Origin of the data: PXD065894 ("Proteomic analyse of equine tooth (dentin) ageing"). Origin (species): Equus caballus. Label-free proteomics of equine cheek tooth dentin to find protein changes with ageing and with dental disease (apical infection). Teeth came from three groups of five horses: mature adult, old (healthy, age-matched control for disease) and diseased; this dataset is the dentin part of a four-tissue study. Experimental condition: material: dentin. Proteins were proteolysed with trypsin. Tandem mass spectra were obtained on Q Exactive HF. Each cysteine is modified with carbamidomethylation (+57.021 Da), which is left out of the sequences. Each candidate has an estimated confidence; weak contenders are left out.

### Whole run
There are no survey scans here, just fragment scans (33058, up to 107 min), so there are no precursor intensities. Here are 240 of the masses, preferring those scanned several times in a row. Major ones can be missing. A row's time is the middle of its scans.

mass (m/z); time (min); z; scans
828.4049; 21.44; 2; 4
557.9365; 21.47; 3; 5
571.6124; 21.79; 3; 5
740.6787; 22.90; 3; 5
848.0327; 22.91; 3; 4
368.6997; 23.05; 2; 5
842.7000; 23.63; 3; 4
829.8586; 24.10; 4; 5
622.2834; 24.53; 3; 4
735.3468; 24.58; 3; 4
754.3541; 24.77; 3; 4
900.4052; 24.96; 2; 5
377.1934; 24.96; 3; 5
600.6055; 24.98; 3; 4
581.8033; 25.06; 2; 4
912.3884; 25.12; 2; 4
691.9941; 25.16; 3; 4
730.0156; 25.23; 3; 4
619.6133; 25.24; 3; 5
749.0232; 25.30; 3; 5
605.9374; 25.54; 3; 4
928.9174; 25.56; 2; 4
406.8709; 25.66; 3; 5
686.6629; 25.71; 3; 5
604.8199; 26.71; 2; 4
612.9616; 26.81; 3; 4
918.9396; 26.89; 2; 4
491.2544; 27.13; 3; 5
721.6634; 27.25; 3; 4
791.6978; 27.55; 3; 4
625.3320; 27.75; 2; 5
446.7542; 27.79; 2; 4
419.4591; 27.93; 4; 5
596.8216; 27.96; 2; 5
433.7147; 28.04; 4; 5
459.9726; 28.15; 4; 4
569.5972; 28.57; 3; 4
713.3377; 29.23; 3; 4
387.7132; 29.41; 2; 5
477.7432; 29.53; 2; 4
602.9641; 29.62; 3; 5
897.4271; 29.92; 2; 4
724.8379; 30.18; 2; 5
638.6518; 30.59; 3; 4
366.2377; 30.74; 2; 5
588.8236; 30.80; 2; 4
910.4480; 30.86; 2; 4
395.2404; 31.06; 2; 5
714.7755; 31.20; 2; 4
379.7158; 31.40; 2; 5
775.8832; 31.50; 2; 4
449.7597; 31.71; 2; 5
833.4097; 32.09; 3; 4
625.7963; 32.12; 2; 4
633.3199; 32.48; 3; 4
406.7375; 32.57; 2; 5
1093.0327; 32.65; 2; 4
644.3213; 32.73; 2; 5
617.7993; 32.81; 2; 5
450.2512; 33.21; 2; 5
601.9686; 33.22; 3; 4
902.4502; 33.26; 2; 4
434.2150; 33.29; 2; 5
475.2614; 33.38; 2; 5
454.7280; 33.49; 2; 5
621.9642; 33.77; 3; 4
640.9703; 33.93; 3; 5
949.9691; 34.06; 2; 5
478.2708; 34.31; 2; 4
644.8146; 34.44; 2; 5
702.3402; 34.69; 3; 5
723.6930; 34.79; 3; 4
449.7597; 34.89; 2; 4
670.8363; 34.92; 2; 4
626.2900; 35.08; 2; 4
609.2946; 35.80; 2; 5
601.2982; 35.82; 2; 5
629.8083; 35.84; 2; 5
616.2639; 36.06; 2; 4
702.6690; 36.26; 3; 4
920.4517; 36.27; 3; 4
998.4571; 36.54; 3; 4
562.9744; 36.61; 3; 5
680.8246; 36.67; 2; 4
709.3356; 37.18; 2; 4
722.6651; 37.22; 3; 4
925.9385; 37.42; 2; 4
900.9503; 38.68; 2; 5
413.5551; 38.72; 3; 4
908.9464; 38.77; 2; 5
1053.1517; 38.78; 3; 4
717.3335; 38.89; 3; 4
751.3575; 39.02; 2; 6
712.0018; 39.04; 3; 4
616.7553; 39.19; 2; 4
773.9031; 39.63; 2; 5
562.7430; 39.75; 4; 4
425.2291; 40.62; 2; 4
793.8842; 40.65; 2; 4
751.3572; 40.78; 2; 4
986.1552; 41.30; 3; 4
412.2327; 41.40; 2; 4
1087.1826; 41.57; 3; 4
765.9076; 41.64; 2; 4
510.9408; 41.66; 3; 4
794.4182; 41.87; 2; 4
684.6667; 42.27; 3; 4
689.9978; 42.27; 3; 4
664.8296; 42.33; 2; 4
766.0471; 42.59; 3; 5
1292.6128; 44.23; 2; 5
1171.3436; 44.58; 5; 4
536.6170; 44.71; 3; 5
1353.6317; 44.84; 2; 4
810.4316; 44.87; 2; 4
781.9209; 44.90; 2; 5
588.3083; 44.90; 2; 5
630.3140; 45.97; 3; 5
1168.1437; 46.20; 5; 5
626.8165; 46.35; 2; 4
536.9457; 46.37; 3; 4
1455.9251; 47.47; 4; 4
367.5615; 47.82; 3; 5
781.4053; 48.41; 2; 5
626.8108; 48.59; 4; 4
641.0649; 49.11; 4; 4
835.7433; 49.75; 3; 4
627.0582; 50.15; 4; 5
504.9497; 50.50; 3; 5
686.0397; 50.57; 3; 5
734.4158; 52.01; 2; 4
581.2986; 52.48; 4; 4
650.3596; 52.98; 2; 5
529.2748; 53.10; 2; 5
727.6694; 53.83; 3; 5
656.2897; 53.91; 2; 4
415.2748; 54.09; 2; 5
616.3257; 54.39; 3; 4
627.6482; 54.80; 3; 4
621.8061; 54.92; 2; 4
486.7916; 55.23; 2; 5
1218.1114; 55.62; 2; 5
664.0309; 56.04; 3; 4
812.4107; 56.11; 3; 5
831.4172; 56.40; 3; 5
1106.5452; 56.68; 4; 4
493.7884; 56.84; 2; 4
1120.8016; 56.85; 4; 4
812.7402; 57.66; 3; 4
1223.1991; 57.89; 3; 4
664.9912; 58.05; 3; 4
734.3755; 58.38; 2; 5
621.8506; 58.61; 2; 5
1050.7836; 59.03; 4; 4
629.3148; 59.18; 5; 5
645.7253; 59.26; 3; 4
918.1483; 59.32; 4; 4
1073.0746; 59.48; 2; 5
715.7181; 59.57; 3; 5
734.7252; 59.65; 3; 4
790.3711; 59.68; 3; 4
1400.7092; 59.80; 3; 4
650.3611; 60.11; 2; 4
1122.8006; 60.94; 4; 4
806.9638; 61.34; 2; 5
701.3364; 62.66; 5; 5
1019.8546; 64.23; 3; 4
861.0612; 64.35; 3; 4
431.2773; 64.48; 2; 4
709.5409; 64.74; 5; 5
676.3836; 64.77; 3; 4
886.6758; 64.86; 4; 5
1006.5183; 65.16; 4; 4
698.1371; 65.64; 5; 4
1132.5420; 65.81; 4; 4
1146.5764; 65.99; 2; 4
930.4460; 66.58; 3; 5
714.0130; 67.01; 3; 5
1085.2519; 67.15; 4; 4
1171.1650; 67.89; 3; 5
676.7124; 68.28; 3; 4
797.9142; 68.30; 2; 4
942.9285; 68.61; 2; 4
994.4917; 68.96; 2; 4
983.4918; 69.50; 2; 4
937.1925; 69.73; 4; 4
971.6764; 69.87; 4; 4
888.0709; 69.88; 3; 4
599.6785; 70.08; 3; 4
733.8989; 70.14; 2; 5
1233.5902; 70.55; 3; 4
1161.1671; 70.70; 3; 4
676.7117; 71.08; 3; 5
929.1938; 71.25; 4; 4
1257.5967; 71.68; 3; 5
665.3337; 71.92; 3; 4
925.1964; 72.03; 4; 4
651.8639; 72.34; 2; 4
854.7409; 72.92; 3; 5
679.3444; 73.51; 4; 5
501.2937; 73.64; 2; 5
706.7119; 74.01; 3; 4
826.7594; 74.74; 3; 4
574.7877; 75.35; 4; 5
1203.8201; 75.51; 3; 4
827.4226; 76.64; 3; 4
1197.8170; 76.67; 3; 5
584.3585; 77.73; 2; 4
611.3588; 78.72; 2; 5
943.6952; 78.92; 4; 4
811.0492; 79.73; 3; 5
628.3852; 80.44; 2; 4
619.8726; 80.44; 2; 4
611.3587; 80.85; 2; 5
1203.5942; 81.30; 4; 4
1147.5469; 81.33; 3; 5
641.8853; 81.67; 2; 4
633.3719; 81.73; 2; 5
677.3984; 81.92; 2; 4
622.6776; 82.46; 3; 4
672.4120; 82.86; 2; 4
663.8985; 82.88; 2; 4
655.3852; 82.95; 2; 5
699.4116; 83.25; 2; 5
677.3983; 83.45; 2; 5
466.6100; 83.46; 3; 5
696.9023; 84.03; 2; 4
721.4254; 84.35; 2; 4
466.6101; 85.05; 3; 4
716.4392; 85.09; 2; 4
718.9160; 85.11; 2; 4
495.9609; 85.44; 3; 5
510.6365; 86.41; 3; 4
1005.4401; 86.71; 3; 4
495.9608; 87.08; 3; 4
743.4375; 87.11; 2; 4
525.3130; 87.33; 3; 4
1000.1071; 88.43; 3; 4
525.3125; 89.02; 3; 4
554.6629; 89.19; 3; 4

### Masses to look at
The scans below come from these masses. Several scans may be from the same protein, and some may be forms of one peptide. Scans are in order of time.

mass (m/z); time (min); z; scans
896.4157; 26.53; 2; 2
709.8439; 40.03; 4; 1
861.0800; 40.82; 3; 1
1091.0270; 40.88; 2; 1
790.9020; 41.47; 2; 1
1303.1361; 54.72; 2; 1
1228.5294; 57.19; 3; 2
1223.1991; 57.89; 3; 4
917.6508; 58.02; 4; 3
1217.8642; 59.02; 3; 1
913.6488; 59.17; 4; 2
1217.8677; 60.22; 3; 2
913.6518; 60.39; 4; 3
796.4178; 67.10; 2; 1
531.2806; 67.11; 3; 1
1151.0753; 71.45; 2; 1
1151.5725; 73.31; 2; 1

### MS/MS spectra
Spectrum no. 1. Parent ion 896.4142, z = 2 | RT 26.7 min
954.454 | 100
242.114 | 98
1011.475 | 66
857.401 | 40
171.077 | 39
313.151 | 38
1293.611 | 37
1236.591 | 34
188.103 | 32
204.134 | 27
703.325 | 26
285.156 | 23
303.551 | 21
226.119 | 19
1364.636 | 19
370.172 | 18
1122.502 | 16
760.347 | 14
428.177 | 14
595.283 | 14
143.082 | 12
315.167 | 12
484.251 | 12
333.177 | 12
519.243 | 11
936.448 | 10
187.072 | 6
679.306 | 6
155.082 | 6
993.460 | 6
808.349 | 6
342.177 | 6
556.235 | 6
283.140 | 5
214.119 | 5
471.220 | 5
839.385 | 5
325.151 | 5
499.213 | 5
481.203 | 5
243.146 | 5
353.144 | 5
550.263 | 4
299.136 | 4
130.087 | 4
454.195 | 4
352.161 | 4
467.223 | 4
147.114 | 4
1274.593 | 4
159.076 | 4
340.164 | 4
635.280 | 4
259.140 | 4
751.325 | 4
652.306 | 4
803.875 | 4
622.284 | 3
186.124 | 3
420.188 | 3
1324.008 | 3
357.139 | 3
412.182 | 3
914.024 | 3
Assignments: 147.11: y1 +K, 204.13: y2 +G, 333.18: y3 +E, 519.24: y5 +GE, 703.33: y7 +PS, 760.35: y8 +G, 857.40: y9 +P, 954.45: y10 +P, 1011.48: y11 +G, 1236.59: y13 +PQ, 1293.61: y14 +G, 1364.64: y15 +A, 187.07: b2 +GE, 357.14: b4 +P(ox)G, 428.18: b5 +A, 499.21: b6 +A, 556.24: b7 +G, 130.09: y1-NH3, 186.12: y2-H2O, 315.17: y3-H2O, 839.39: y9-H2O, 936.45: y10-H2O, 993.46: y11-H2O, 1122.50: y12-NH3, 481.20: b6-H2O, 635.28: b8-H2O, 159.08: a2, 471.22: a6, 143.08: internal AA, 155.08: internal GP, 171.08: internal P(ox)G, 226.12: internal PQ, 242.11: internal P(ox)GA, 283.14: internal GPQ, 299.14: internal GPSG, 313.15: internal P(ox)GAA, 340.16: internal GPQG, 370.17: internal P(ox)GAAG, 467.22: internal P(ox)GAAGP
Ranked matches:
- GEP(ox)GAAGPQGPPGPSGEEGK - fair, 75%
- something else - speculative, 25%

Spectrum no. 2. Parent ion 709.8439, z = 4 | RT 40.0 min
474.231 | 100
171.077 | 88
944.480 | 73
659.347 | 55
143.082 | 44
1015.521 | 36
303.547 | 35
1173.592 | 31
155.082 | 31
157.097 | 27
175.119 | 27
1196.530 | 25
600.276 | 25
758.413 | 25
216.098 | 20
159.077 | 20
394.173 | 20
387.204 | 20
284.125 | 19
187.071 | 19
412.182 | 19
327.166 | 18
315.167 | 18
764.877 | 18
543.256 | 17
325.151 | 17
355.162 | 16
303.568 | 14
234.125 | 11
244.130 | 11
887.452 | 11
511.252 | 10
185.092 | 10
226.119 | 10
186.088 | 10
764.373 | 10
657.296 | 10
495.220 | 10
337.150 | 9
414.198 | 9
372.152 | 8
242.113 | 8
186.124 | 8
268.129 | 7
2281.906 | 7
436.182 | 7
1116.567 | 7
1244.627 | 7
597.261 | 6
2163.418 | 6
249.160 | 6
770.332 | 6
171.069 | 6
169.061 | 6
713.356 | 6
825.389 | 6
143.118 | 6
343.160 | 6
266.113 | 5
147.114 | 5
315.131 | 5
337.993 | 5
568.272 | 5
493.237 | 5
Assignments: 175.12: y1 +R, 474.23: y4 +P(ox)GE, 659.35: y6 +GK, 758.41: y7 +V, 887.45: y8 +E, 944.48: y9 +G, 1015.52: y10 +A, 1116.57: y11 +T, 1173.59: y12 +G, 1244.63: y13 +A, 764.37: y16(2+) +P(ox)GP(ox), 187.07: b2 +GE, 315.13: b3 +Q, 372.15: b4 +G, 597.26: b7 +PAG, 1196.53: b13, 169.06: b2-H2O, 159.08: a2, 143.08: internal P(ox)G-CO, 155.08: internal GP, 157.10: internal VG, 171.08: internal P(ox)G, 185.09: internal P(ox)A, 186.09: internal QG, 186.12: internal GK, 226.12: internal GPA, 242.11: internal GP(ox)A, 268.13: internal GPP(ox), 284.13: internal P(ox)GP(ox), 325.15: internal GPP(ox)G, 343.16: internal P(ox)AGT, 355.16: internal P(ox)GP(ox)A, 412.18: internal EQGP, 414.20: internal P(ox)AGTA, 493.24: internal PAGPP(ox)G, 543.26: internal PP(ox)GFQ, 600.28: internal PP(ox)GFQG, 764.88: y16(2+) 13C
Ranked matches:
- GEQGPAGPP(ox)GFQGLP(ox)GP(ox)AGTAGEVGKP(ox)GER - fair, 70%
- something else - speculative, 30%

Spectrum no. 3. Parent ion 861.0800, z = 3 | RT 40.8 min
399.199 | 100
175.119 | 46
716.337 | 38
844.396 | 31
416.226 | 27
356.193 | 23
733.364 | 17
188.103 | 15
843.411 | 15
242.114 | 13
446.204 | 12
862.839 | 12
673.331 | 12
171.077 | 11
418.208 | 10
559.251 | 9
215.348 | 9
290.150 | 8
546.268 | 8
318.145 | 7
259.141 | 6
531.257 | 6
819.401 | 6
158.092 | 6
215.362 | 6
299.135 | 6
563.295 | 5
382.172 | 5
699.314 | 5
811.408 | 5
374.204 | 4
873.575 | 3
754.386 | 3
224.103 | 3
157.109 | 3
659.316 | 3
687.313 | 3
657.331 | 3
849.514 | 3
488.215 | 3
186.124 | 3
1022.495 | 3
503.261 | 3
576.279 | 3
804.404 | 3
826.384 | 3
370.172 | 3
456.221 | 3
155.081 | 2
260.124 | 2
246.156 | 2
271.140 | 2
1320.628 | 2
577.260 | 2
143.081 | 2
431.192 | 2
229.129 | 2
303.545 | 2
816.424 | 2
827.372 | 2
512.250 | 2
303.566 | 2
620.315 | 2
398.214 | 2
Assignments: 175.12: y1 +R, 657.33: y7, 754.39: y8 +P, 811.41: y9 +G, 1022.50: y11 +PN, 1320.63: y15, 157.11: y1-H2O, 158.09: y1-NH3, 531.26: y12-H2O(2+)
Ranked matches:
- GENGPVGPTGPVGAAGPSGPNGPP(ox)GPAGSR - speculative, 25%
- GENGPVGPTGPVGAAGPSGPNGPPGP(ox)AGSR - speculative, 15%
- something else - tentative, 60%
The peaks do not settle the modification site.

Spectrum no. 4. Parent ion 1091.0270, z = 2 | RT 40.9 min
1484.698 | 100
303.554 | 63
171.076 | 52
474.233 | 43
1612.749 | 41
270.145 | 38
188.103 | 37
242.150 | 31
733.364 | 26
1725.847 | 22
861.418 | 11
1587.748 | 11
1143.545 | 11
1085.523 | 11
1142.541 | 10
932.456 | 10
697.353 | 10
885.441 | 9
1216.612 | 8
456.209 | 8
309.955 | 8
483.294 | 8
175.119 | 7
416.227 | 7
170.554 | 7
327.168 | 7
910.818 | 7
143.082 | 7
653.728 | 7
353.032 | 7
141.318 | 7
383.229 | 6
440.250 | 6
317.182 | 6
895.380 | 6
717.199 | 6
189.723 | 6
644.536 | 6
Assignments: 175.12: y1 +R, 474.23: y4 +P(ox)GE, 885.44: y9, 1085.52: y11 +P(ox)S, 1142.54: y12 +G, 1484.70: y16, 1612.75: y18 +GA, 1725.85: y19 +L, 456.21: b5, 697.35: b8 +LGA, 932.46: y21-H2O(2+), 143.08: internal P(ox)G-CO, 171.08: internal P(ox)G, 242.15: internal LGA, 270.15: internal P(ox)GV, 383.23: internal P(ox)GVL, 440.25: internal P(ox)GVLG, 1143.55: y12 13C
Ranked matches:
- GEP(ox)GVLGAP(ox)GTAGP(ox)SGPSGLP(ox)GER - speculative, 35%
- something else - fair, 65%

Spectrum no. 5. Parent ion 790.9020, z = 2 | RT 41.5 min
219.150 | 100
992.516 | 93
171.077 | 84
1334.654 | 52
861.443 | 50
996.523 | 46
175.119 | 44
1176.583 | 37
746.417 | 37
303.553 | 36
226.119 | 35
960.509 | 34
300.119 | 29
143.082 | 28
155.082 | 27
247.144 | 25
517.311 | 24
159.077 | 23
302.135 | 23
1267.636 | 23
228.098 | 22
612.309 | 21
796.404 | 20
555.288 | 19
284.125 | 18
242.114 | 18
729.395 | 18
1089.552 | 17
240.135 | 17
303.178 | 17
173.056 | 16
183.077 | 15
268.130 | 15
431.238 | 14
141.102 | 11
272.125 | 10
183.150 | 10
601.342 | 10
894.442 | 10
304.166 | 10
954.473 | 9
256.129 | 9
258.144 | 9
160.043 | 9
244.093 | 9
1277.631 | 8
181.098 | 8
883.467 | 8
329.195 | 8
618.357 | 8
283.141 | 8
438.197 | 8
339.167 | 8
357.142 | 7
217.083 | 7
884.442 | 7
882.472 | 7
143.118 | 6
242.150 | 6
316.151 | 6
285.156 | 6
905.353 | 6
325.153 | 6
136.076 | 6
Assignments: 175.12: y1 +R, 303.18: y2 +Q, 517.31: y4 +TL, 618.36: y5 +T, 746.42: y6 +Q, 861.44: y7 +N(deam), 960.51: y8 +V, 1089.55: y9 +E, 1176.58: y10 +S, 1277.63: y11 +T, 1334.65: y12 +G, 247.14: b2 +FV, 304.17: b3 +G, 729.40: y6-NH3, 219.15: a2, 240.14: internal VGT-H2O, 258.14: internal VGT, 316.15: internal SEV
Ranked matches:
- FVGTSEVN(deam)QTTLQR - firm, 98%

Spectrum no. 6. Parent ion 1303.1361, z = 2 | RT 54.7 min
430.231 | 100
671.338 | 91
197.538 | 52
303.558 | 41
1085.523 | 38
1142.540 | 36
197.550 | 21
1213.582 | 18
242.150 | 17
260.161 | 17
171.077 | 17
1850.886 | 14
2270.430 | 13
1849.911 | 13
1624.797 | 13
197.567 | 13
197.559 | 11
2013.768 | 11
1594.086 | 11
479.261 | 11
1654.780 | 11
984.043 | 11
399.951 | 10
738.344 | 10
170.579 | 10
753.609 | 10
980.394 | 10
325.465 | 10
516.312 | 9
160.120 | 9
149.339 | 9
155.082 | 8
Assignments: 260.16: y2 +P(ox)K, 430.23: y4 +P(ox)G, 671.34: y7 +P(ox)GA, 1085.52: y11, 1142.54: y12 +G, 1213.58: y13 +A, 1624.80: y18, 1849.91: y21 +GPA, 242.15: y2-H2O, 738.34: b9-H2O, 155.08: internal GP, 171.08: internal P(ox)G, 479.26: internal PVGPAG
Ranked matches:
- GSDGSVGPVGPAGPIGSAGPP(ox)GFP(ox)GAP(ox)GP(ox)K - speculative, 35%
- something else - fair, 65%

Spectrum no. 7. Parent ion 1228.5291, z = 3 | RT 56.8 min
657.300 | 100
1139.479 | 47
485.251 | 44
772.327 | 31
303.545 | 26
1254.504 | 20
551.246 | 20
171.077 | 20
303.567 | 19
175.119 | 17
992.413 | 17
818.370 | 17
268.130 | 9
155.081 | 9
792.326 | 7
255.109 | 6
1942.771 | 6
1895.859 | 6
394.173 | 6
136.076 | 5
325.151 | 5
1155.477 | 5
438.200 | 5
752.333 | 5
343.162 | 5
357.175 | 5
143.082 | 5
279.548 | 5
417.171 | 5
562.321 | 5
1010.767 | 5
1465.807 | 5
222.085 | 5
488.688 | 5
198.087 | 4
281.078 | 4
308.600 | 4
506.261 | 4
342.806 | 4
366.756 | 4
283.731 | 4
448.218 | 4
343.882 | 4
Assignments: 175.12: y1 +R, 485.25: y3 +FY, 657.30: y5 +GD, 772.33: y6 +D, 992.41: y8 +GY, 1139.48: y9 +F, 1254.50: y10 +D, 417.17: b5, 1895.86: b22, 255.11: b3-H2O, 752.33: b9-H2O, 143.08: internal GP(ox)-CO, 155.08: internal GP, 171.08: internal GP(ox), 268.13: internal P(ox)GP, 551.25: internal P(ox)GP(ox)P(ox)GP, 136.08: Imm-Y
Ranked matches:
- GSQGSQGPAGP(ox)P(ox)GP(ox)P(ox)GPPGPPGP(ox)SGGGYDFGYDGDFYR - speculative, 10%
- GSQGSQGPAGP(ox)P(ox)GP(ox)PGPP(ox)GPPGP(ox)SGGGYDFGYDGDFYR - speculative, 10%
- GSQGSQGPAGP(ox)P(ox)GP(ox)PGPPGPP(ox)GP(ox)SGGGYDFGYDGDFYR - speculative, 5%
- something else - fair, 75%
The peaks do not settle the modification site.

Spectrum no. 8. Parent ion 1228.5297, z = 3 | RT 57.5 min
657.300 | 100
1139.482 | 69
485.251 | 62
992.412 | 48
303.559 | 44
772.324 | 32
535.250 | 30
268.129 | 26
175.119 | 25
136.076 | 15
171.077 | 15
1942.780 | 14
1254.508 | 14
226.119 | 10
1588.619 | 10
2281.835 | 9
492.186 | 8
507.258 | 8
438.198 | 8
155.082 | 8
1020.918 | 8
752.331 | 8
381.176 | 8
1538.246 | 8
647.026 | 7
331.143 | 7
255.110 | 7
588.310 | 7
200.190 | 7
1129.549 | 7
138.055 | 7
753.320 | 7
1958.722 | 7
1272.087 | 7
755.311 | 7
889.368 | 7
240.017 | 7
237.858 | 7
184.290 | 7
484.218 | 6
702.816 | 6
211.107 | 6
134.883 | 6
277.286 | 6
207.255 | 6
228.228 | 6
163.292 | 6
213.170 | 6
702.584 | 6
Assignments: 175.12: y1 +R, 485.25: y3 +FY, 657.30: y5 +GD, 772.32: y6 +D, 992.41: y8 +GY, 1139.48: y9 +F, 1254.51: y10 +D, 1942.78: y18, 255.11: b3-H2O, 752.33: b9-H2O, 753.32: b9-NH3, 155.08: internal GP, 171.08: internal GP(ox), 211.11: internal PP(ox), 226.12: internal GPA, 268.13: internal P(ox)GP, 381.18: internal P(ox)P(ox)GP, 535.25: internal P(ox)P(ox)GPPG, 136.08: Imm-Y
Ranked matches:
- GSQGSQGPAGP(ox)P(ox)GP(ox)P(ox)GPPGPP(ox)GPSGGGYDFGYDGDFYR - speculative, 15%
- GSQGSQGPAGP(ox)P(ox)GP(ox)PGPP(ox)GPP(ox)GPSGGGYDFGYDGDFYR - speculative, 15%
- something else - fair, 70%
The peaks do not settle the modification site.

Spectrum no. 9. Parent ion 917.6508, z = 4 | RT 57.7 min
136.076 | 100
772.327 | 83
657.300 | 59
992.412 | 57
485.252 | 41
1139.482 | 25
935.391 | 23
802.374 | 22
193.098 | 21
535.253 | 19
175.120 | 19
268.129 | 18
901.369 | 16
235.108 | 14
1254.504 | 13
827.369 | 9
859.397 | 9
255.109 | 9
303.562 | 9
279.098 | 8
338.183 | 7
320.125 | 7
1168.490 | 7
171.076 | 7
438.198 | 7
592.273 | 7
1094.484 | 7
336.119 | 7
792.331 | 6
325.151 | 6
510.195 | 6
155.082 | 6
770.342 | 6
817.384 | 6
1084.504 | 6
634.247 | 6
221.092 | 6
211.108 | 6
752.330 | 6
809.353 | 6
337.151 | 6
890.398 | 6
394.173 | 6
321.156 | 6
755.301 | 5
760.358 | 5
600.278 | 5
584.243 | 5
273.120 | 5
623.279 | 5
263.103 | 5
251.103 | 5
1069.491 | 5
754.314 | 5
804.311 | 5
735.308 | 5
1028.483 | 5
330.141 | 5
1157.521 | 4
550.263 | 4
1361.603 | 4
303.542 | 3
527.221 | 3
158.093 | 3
Assignments: 175.12: y1 +R, 338.18: y2 +Y, 485.25: y3 +F, 600.28: y4 +D, 657.30: y5 +G, 772.33: y6 +D, 935.39: y7 +Y, 992.41: y8 +G, 1139.48: y9 +F, 1254.50: y10 +D, 273.12: b3 +GSQ, 330.14: b4 +G, 770.34: b9, 827.37: b10 +G, 1094.48: b13 +PP(ox)G, 1361.60: b16 +P(ox)PG, 158.09: y1-NH3, 321.16: y2-NH3, 754.31: y6-H2O, 755.30: y6-NH3, 255.11: b3-H2O, 527.22: b6-H2O, 584.24: b7-H2O, 752.33: b9-H2O, 809.35: b10-H2O, 155.08: internal GP, 171.08: internal P(ox)G, 193.10: internal GY-CO, 211.11: internal PP(ox), 221.09: internal GY, 235.11: internal DF-CO, 251.10: internal YD-CO, 263.10: internal DF, 268.13: internal GPP(ox), 279.10: internal YD, 320.13: internal DFG, 325.15: internal GPP(ox)G, 336.12: internal GYD, 438.20: internal P(ox)GP(ox)PG, 535.25: internal PP(ox)GP(ox)PG, 136.08: Imm-Y
Ranked matches:
- GSQGSQGPAGPP(ox)GP(ox)PGPP(ox)GPPGP(ox)SGGGYDFGYDGDFYR - speculative, 5%
- GSQGSQGPAGP(ox)PGP(ox)PGPP(ox)GPP(ox)GPSGGGYDFGYDGDFYR - speculative, 5%
- GSQGSQGPAGP(ox)PGPP(ox)GPP(ox)GPPGP(ox)SGGGYDFGYDGDFYR - speculative, 5%
- GSQGSQGPAGP(ox)PGP(ox)P(ox)GPP(ox)GPPGPSGGGYDFGYDGDFYR - speculative, 5%
- something else - fair, 80%
The peaks do not settle the modification site.

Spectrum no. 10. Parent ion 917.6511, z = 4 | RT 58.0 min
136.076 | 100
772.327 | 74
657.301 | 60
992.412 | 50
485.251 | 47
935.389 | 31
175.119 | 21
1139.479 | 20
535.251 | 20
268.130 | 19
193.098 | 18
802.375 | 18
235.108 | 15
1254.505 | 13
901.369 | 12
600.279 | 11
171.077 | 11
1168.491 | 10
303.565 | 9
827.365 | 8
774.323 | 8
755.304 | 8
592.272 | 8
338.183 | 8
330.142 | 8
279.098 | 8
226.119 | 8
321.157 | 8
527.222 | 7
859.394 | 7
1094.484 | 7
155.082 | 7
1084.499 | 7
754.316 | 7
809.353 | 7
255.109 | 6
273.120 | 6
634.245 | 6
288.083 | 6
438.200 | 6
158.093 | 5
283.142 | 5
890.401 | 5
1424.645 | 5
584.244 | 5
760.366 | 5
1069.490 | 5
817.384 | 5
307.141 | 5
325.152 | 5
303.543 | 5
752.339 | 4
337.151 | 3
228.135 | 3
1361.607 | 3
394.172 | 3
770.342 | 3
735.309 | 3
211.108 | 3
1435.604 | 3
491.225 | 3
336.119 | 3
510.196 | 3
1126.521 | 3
Assignments: 175.12: y1 +R, 338.18: y2 +Y, 485.25: y3 +F, 600.28: y4 +D, 657.30: y5 +G, 772.33: y6 +D, 935.39: y7 +Y, 992.41: y8 +G, 1139.48: y9 +F, 1254.51: y10 +D, 273.12: b3 +GSQ, 330.14: b4 +G, 770.34: b9, 827.37: b10 +G, 1094.48: b13 +PP(ox)G, 1361.61: b16 +P(ox)PG, 158.09: y1-NH3, 321.16: y2-NH3, 754.32: y6-H2O, 755.30: y6-NH3, 255.11: b3-H2O, 527.22: b6-H2O, 584.24: b7-H2O, 752.34: b9-H2O, 809.35: b10-H2O, 155.08: internal GP, 171.08: internal P(ox)G, 211.11: internal PP(ox), 226.12: internal GPA, 268.13: internal GPP(ox), 279.10: internal YD, 283.14: internal QGP, 288.08: internal DGD, 325.15: internal GPP(ox)G, 336.12: internal GYD, 438.20: internal P(ox)GP(ox)PG, 535.25: internal PP(ox)GP(ox)PG, 136.08: Imm-Y
Ranked matches:
- GSQGSQGPAGPP(ox)GP(ox)PGPP(ox)GP(ox)PGPSGGGYDFGYDGDFYR - speculative, 10%
- GSQGSQGPAGP(ox)PGP(ox)PGPP(ox)GPP(ox)GPSGGGYDFGYDGDFYR - speculative, 10%
- GSQGSQGPAGP(ox)PGPP(ox)GPP(ox)GP(ox)PGPSGGGYDFGYDGDFYR - speculative, 10%
- something else - fair, 70%
The peaks do not settle the modification site.

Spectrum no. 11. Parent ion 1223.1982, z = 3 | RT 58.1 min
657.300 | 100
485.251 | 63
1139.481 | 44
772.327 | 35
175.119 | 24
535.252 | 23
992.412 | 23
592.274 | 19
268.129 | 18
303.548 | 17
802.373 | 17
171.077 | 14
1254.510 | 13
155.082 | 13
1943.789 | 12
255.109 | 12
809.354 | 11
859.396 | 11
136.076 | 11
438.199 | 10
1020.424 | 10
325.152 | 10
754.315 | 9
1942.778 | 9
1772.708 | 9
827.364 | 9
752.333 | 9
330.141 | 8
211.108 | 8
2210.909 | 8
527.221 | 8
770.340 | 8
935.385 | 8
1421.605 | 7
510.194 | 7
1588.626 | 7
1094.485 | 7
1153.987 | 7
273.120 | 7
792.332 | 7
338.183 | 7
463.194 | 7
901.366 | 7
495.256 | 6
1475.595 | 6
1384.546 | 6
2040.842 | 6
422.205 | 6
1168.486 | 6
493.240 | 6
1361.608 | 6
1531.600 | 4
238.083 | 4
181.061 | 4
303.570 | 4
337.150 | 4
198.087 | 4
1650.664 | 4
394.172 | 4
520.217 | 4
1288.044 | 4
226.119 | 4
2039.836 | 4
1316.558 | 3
Assignments: 175.12: y1 +R, 338.18: y2 +Y, 485.25: y3 +F, 657.30: y5 +GD, 772.33: y6 +D, 935.39: y7 +Y, 992.41: y8 +G, 1139.48: y9 +F, 1254.51: y10 +D, 1531.60: y13 +GGY, 1588.63: y14 +G, 1772.71: y16 +PS, 1942.78: y18 +P(ox)G, 2039.84: y19 +P, 1020.42: y19(2+), 1153.99: y22(2+) +PP(ox)G, 273.12: b3 +GSQ, 330.14: b4 +G, 770.34: b9, 827.36: b10 +G, 1094.49: b13 +P(ox)PG, 1361.61: b16 +PP(ox)G, 754.32: y6-H2O, 255.11: b3-H2O, 527.22: b6-H2O, 752.33: b9-H2O, 809.35: b10-H2O, 155.08: internal GP, 171.08: internal GP(ox), 211.11: internal P(ox)P, 226.12: internal GPA, 268.13: internal GP(ox)P, 325.15: internal GP(ox)PG, 422.21: internal PGPP(ox)G, 438.20: internal P(ox)GPP(ox)G, 493.24: internal PAGP(ox)PG, 535.25: internal P(ox)PGPP(ox)G, 136.08: Imm-Y, 1943.79: y18 13C, 2040.84: y19 13C
Ranked matches:
- GSQGSQGPAGP(ox)PGPP(ox)GPP(ox)GPP(ox)GPSGGGYDFGYDGDFYR - speculative, 35%
- GSQGSQGPAGPP(ox)GP(ox)PGPP(ox)GPP(ox)GPSGGGYDFGYDGDFYR - speculative, 35%
- something else - speculative, 30%
The peaks do not settle the modification site.

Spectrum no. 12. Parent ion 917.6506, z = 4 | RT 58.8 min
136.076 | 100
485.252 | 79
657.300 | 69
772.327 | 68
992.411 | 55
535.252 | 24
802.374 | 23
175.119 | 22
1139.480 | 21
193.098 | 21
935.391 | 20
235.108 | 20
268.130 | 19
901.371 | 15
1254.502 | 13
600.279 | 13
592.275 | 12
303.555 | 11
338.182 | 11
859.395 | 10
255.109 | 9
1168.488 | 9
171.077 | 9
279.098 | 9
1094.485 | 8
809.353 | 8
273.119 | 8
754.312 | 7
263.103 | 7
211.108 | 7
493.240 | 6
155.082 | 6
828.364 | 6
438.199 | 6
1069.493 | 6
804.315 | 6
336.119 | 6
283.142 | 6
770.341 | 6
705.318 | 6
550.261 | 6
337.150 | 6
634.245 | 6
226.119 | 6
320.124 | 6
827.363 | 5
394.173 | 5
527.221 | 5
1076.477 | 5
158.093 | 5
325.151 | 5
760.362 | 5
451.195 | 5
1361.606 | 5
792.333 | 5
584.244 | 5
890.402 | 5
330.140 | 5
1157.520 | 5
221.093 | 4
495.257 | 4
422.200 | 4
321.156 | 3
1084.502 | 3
Assignments: 175.12: y1 +R, 338.18: y2 +Y, 485.25: y3 +F, 600.28: y4 +D, 657.30: y5 +G, 772.33: y6 +D, 935.39: y7 +Y, 992.41: y8 +G, 1139.48: y9 +F, 1254.50: y10 +D, 273.12: b3 +GSQ, 330.14: b4 +G, 770.34: b9, 827.36: b10 +G, 1094.49: b13 +PP(ox)G, 1361.61: b16 +PP(ox)G, 158.09: y1-NH3, 321.16: y2-NH3, 754.31: y6-H2O, 255.11: b3-H2O, 527.22: b6-H2O, 584.24: b7-H2O, 809.35: b10-H2O, 1076.48: b13-H2O, 155.08: internal GP, 171.08: internal P(ox)G, 193.10: internal GY-CO, 211.11: internal PP(ox), 221.09: internal GY, 226.12: internal GPA, 235.11: internal DF-CO, 263.10: internal DF, 268.13: internal GPP(ox), 279.10: internal YD, 283.14: internal QGP, 320.12: internal DFG, 325.15: internal GPP(ox)G, 336.12: internal GYD, 422.20: internal P(ox)GPPG, 438.20: internal P(ox)GPP(ox)G, 493.24: internal PAGPP(ox)G, 535.25: internal PP(ox)GPP(ox)G, 136.08: Imm-Y
Ranked matches:
- GSQGSQGPAGPP(ox)GPP(ox)GP(ox)P(ox)GPPGPSGGGYDFGYDGDFYR - speculative, 15%
- GSQGSQGPAGP(ox)PGPP(ox)GPP(ox)GPP(ox)GPSGGGYDFGYDGDFYR - speculative, 15%
- something else - fair, 70%
The peaks do not settle the modification site.

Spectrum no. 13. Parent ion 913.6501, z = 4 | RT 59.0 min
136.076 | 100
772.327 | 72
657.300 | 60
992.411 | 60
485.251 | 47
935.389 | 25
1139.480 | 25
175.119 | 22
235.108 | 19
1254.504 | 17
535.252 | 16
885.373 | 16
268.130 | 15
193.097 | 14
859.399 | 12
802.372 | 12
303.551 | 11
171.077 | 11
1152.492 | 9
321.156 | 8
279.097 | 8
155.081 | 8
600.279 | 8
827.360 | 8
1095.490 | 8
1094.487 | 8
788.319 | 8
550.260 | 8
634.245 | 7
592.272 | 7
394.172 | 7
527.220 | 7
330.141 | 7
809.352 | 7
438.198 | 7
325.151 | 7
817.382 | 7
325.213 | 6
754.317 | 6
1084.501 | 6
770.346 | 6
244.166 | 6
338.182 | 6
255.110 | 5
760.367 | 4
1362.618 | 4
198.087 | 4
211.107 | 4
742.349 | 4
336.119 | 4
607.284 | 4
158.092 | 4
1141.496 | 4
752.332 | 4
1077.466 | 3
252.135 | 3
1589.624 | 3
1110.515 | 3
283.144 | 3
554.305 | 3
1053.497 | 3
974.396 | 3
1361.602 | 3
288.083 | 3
Assignments: 175.12: y1 +R, 338.18: y2 +Y, 485.25: y3 +F, 600.28: y4 +D, 657.30: y5 +G, 772.33: y6 +D, 935.39: y7 +Y, 992.41: y8 +G, 1139.48: y9 +F, 1254.50: y10 +D, 330.14: b4, 770.35: b9, 827.36: b10 +G, 1094.49: b13 +PP(ox)G, 1361.60: b16 +PP(ox)G, 158.09: y1-NH3, 321.16: y2-NH3, 754.32: y6-H2O, 974.40: y8-H2O, 255.11: b3-H2O, 527.22: b6-H2O, 752.33: b9-H2O, 809.35: b10-H2O, 1077.47: b13-NH3, 742.35: a9, 155.08: internal GP, 171.08: internal P(ox)G, 211.11: internal PP(ox), 252.14: internal GPP, 268.13: internal GPP(ox), 279.10: internal YD, 288.08: internal DGD, 325.15: internal GPP(ox)G, 336.12: internal GYD, 438.20: internal P(ox)GPP(ox)G, 535.25: internal PP(ox)GPP(ox)G, 136.08: Imm-Y, 1095.49: b13 13C
Ranked matches:
- GSQGSQGPAGPP(ox)GPP(ox)GPP(ox)GPPGPSGGGYDFGYDGDFYR - speculative, 15%
- GSQGSQGPAGPP(ox)GPP(ox)GPPGPP(ox)GPSGGGYDFGYDGDFYR - speculative, 15%
- something else - fair, 70%
The peaks do not settle the modification site.

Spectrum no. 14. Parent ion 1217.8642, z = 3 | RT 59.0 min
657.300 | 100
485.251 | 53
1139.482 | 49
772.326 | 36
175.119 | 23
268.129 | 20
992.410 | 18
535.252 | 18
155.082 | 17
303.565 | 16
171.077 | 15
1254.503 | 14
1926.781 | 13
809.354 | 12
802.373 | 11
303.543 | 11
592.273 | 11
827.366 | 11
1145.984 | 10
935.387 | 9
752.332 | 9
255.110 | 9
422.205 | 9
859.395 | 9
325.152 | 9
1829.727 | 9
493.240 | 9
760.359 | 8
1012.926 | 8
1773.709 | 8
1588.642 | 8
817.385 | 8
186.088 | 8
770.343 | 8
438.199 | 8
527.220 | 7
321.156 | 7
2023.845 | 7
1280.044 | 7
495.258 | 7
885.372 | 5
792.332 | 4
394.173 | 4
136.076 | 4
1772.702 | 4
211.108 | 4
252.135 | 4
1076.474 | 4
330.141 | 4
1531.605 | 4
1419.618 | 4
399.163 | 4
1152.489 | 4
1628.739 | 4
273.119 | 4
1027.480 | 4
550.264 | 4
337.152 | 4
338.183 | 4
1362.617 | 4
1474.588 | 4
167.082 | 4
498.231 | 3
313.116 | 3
Assignments: 175.12: y1 +R, 338.18: y2 +Y, 485.25: y3 +F, 657.30: y5 +GD, 772.33: y6 +D, 935.39: y7 +Y, 992.41: y8 +G, 1139.48: y9 +F, 1254.50: y10 +D, 1474.59: y12 +GY, 1531.61: y13 +G, 1588.64: y14 +G, 1772.70: y16 +PS, 1829.73: y17 +G, 1926.78: y18 +P, 2023.85: y19 +P, 1145.98: y22(2+) +PP(ox)G, 273.12: b3 +GSQ, 330.14: b4 +G, 770.34: b9, 827.37: b10 +G, 1628.74: b19, 321.16: y2-NH3, 255.11: b3-H2O, 313.12: b4-NH3, 399.16: b5-H2O, 527.22: b6-H2O, 752.33: b9-H2O, 809.35: b10-H2O, 1076.47: b13-H2O, 155.08: internal GP, 171.08: internal P(ox)G, 186.09: internal QG, 211.11: internal PP(ox), 252.14: internal GPP, 268.13: internal GPP(ox), 325.15: internal GPP(ox)G, 422.21: internal P(ox)GPPG, 438.20: internal P(ox)GPP(ox)G, 493.24: internal PAGPP(ox)G, 535.25: internal PP(ox)GPP(ox)G, 136.08: Imm-Y, 1773.71: y16 13C
Ranked matches:
- GSQGSQGPAGPP(ox)GPP(ox)GPP(ox)GPPGPSGGGYDFGYDGDFYR - tentative, 60%
- something else - tentative, 40%

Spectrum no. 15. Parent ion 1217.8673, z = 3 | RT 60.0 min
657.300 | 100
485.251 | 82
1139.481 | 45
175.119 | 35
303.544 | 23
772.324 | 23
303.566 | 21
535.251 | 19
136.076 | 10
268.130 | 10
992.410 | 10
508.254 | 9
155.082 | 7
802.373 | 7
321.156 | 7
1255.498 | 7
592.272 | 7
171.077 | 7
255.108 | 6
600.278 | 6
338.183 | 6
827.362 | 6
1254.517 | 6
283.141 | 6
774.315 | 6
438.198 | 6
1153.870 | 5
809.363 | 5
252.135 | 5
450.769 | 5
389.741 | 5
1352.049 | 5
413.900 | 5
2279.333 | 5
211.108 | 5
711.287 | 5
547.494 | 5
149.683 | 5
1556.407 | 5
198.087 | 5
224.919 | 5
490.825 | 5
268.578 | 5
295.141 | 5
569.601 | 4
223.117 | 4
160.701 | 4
Assignments: 175.12: y1 +R, 338.18: y2 +Y, 485.25: y3 +F, 600.28: y4 +D, 657.30: y5 +G, 772.32: y6 +D, 992.41: y8 +GY, 1139.48: y9 +F, 1254.52: y10 +D, 827.36: b10, 321.16: y2-NH3, 255.11: b3-H2O, 155.08: internal GP, 171.08: internal P(ox)G, 211.11: internal PP(ox), 252.14: internal GPP, 268.13: internal GPP(ox), 283.14: internal QGP, 438.20: internal P(ox)GPP(ox)G, 535.25: internal PP(ox)GPP(ox)G, 136.08: Imm-Y
Ranked matches:
- GSQGSQGPAGPP(ox)GPP(ox)GPP(ox)GPPGPSGGGYDFGYDGDFYR - speculative, 5%
- GSQGSQGPAGPP(ox)GPP(ox)GPPGPP(ox)GPSGGGYDFGYDGDFYR - speculative, 5%
- GSQGSQGPAGPP(ox)GPPGPP(ox)GPP(ox)GPSGGGYDFGYDGDFYR - speculative, 5%
- GSQGSQGPAGPPGPP(ox)GPP(ox)GPP(ox)GPSGGGYDFGYDGDFYR - speculative, 5%
- something else - fair, 80%
The peaks do not settle the modification site.

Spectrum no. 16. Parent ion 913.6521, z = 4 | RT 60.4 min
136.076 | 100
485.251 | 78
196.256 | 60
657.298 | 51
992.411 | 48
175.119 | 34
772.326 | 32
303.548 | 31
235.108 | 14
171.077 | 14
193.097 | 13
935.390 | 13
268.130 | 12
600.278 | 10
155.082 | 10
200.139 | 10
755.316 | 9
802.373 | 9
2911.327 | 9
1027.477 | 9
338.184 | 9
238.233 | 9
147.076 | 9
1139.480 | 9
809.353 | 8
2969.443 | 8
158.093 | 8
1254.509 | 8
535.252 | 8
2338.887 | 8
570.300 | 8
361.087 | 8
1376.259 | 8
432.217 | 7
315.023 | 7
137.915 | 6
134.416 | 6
Assignments: 175.12: y1 +R, 338.18: y2 +Y, 485.25: y3 +F, 600.28: y4 +D, 657.30: y5 +G, 772.33: y6 +D, 935.39: y7 +Y, 992.41: y8 +G, 1139.48: y9 +F, 1254.51: y10 +D, 158.09: y1-NH3, 809.35: b10-H2O, 155.08: internal GP, 171.08: internal P(ox)G, 268.13: internal GPP(ox), 535.25: internal PP(ox)GPP(ox)G, 136.08: Imm-Y
Ranked matches:
- GSQGSQGPAGPP(ox)GPP(ox)GPP(ox)GPPGPSGGGYDFGYDGDFYR - speculative, 5%
- GSQGSQGPAGPP(ox)GPP(ox)GPPGPP(ox)GPSGGGYDFGYDGDFYR - speculative, 5%
- GSQGSQGPAGPP(ox)GPPGPP(ox)GPP(ox)GPSGGGYDFGYDGDFYR - speculative, 5%
- GSQGSQGPAGPPGPP(ox)GPP(ox)GPP(ox)GPSGGGYDFGYDGDFYR - speculative, 5%
- something else - fair, 80%
The peaks do not settle the modification site.

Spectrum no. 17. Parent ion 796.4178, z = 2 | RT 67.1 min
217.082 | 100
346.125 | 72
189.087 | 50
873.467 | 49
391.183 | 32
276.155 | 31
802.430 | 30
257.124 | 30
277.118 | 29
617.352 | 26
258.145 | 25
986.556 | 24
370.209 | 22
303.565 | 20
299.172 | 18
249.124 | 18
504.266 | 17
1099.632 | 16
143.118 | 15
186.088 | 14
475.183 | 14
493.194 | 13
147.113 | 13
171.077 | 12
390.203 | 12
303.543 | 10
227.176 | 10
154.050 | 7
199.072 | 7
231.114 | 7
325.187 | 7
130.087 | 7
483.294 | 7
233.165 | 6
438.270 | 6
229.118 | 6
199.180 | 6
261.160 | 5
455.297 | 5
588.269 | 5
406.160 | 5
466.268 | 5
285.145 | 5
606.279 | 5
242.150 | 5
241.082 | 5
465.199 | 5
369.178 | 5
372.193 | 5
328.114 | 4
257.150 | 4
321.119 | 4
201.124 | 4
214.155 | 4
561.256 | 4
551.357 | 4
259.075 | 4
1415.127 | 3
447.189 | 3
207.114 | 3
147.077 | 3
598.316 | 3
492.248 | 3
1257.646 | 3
Assignments: 147.11: y1 +K, 276.16: y2 +E, 391.18: y3 +D, 504.27: y4 +L, 617.35: y5 +L, 802.43: y7 +GQ, 873.47: y8 +A, 986.56: y9 +I, 1099.63: y10 +L, 217.08: b2 +SE, 346.13: b3 +E, 493.19: b4 +F, 606.28: b5 +L, 130.09: y1-NH3, 258.15: y2-H2O, 199.07: b2-H2O, 328.11: b3-H2O, 475.18: b4-H2O, 588.27: b5-H2O, 189.09: a2, 465.20: a4, 186.09: internal GQ, 199.18: internal LI-CO, 201.12: internal LD-CO, 214.16: internal QL-CO, 227.18: internal LI, 229.12: internal LD, 233.17: internal FL-CO, 242.15: internal QL, 249.12: internal EF-CO, 257.12: internal AGQ, 261.16: internal FL, 277.12: internal EF, 299.17: internal GQL, 370.21: internal IAGQ, 372.19: internal EFL-H2O, 390.20: internal EFL, 406.16: internal EEF
Ranked matches:
- SEEFLIAGQLLDEK - firm, 99%

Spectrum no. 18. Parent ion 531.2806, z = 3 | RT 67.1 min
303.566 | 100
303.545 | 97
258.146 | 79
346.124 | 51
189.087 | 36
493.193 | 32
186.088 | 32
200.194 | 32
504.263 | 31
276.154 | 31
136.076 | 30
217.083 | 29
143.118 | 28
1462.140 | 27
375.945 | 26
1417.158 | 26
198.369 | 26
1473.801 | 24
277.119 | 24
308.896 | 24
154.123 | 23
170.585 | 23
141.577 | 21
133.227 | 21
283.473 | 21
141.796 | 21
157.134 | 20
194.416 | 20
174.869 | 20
Same neutral mass as scan 17, at another charge and at about the same time. Shared peaks include scan 17's b2, b3, b4, y2 and y4.
Assignments: 276.15: y2 +EK, 504.26: y4 +LD, 217.08: b2 +SE, 346.12: b3 +E, 493.19: b4 +F, 258.15: y2-H2O, 189.09: a2
Ranked matches:
- SEEFLIAGQLLDEK - good, 90%

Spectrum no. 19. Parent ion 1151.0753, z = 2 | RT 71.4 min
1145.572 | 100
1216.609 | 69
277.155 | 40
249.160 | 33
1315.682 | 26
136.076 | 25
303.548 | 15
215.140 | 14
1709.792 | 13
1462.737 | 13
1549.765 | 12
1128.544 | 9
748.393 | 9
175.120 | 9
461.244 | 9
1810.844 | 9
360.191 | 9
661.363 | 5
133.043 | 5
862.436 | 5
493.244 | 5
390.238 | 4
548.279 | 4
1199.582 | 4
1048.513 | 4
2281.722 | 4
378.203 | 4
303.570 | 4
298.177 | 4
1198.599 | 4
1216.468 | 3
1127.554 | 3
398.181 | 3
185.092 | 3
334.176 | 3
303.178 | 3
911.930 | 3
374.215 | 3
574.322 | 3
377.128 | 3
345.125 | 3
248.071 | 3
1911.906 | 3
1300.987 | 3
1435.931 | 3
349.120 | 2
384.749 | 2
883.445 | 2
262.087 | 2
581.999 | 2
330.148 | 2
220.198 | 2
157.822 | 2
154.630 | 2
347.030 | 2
Assignments: 175.12: y1 +R, 303.18: y2 +Q, 374.22: y3 +A, 461.24: y4 +S, 548.28: y5 +S, 661.36: y6 +L, 748.39: y7 +S, 862.44: y8 +N, 1048.51: y9 +W, 1145.57: y10 +P, 1216.61: y11 +A, 1315.68: y12 +V, 1462.74: y13 +F, 1549.77: y14 +S, 1709.79: y15 +C, 1810.84: y16 +T, 1911.91: y17 +T, 277.16: b2 +LY, 390.24: b3 +I, 1127.55: y10-H2O, 1128.54: y10-NH3, 1198.60: y11-H2O, 1199.58: y11-NH3, 574.32: b5-H2O, 249.16: a2, 215.14: internal IT, 248.07: internal CS, 262.09: internal TC, 334.18: internal SFV, 349.12: internal TCS, 360.19: internal YIT-H2O, 378.20: internal YIT, 398.18: internal PWN, 133.04: Imm-C(cam), 136.08: Imm-Y
Ranked matches:
- LYITTCSFVAPWNSLSSAQR - firm, 99%

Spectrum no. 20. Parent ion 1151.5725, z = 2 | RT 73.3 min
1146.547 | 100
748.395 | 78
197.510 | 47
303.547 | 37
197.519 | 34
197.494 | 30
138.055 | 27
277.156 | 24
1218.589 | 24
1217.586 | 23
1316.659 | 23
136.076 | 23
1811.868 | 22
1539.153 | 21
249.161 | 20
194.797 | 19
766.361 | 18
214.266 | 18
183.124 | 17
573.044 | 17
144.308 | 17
Against scan 19, this peptide measures about 0.99 Da heavier. The peaks in common include that scan's b2 and y7. Shifted by that mass: that scan's y10 to 1146.55, y11 to 1217.59, y12 to 1316.66, y16 to 1811.87.
Assignments: 748.40: y7, 1146.55: y10 +PWN(deam), 1217.59: y11 +A, 1316.66: y12 +V, 1811.87: y16, 277.16: b2 +LY, 249.16: a2, 136.08: Imm-Y, 1218.59: y11 13C
Ranked matches:
- LYITTCSFVAPWN(deam)SLSSAQR - good, 90%

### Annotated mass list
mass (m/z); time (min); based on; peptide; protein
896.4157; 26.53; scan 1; GEP(ox)GAAGPQGPPGPSGEEGK (uncertain); COL1A2, if the peptide is right
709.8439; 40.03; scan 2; GEQGPAGPP(ox)GFQGLP(ox)GP(ox)AGTAGEVGKP(ox)GER (uncertain); COL1A2, if the peptide is right
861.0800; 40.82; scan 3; GENGPVGPTGPVGAAGPSGPNGPP(ox)GPAGSR (only a guess); COL1A2, if the peptide is right
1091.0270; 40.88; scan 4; GEP(ox)GVLGAP(ox)GTAGP(ox)SGPSGLP(ox)GER (only a guess); COL1A2, if the peptide is right
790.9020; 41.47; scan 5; FVGTSEVN(deam)QTTLQR; TIMP1
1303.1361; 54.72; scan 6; GSDGSVGPVGPAGPIGSAGPP(ox)GFP(ox)GAP(ox)GP(ox)K (only a guess); COL1A2, if the peptide is right
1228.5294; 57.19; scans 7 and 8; GSQGSQGPAGP(ox)P(ox)GP(ox)P(ox)GPPGPP(ox)GPSGGGYDFGYDGDFYR (only a guess); COL1A2, if the peptide is right
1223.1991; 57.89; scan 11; GSQGSQGPAGP(ox)PGPP(ox)GPP(ox)GPP(ox)GPSGGGYDFGYDGDFYR (only a guess); COL1A2, if the peptide is right
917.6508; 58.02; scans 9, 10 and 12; GSQGSQGPAGPP(ox)GPP(ox)GP(ox)P(ox)GPPGPSGGGYDFGYDGDFYR (only a guess); COL1A2, if the peptide is right
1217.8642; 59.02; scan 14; GSQGSQGPAGPP(ox)GPP(ox)GPP(ox)GPPGPSGGGYDFGYDGDFYR (uncertain); COL1A2, if the peptide is right
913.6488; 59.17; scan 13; GSQGSQGPAGPP(ox)GPP(ox)GPP(ox)GPPGPSGGGYDFGYDGDFYR (only a guess); COL1A2, if the peptide is right
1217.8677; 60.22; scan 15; GSQGSQGPAGPP(ox)GPP(ox)GPP(ox)GPPGPSGGGYDFGYDGDFYR (only a guess); COL1A2, if the peptide is right
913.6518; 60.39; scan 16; GSQGSQGPAGPP(ox)GPP(ox)GPP(ox)GPPGPSGGGYDFGYDGDFYR (only a guess); COL1A2, if the peptide is right
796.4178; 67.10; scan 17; SEEFLIAGQLLDEK; TIMP1
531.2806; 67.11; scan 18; SEEFLIAGQLLDEK; TIMP1
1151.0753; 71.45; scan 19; LYITTCSFVAPWNSLSSAQR; TIMP1
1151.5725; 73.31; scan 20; LYITTCSFVAPWN(deam)SLSSAQR; TIMP1

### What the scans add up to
- Scans 5, 17, 18, 19 and 20: 3 peptides of Metalloproteinase inhibitor 1 (TIMP1, O02722). These scans cover residues 46-59 and 103-136 of its 207 residues.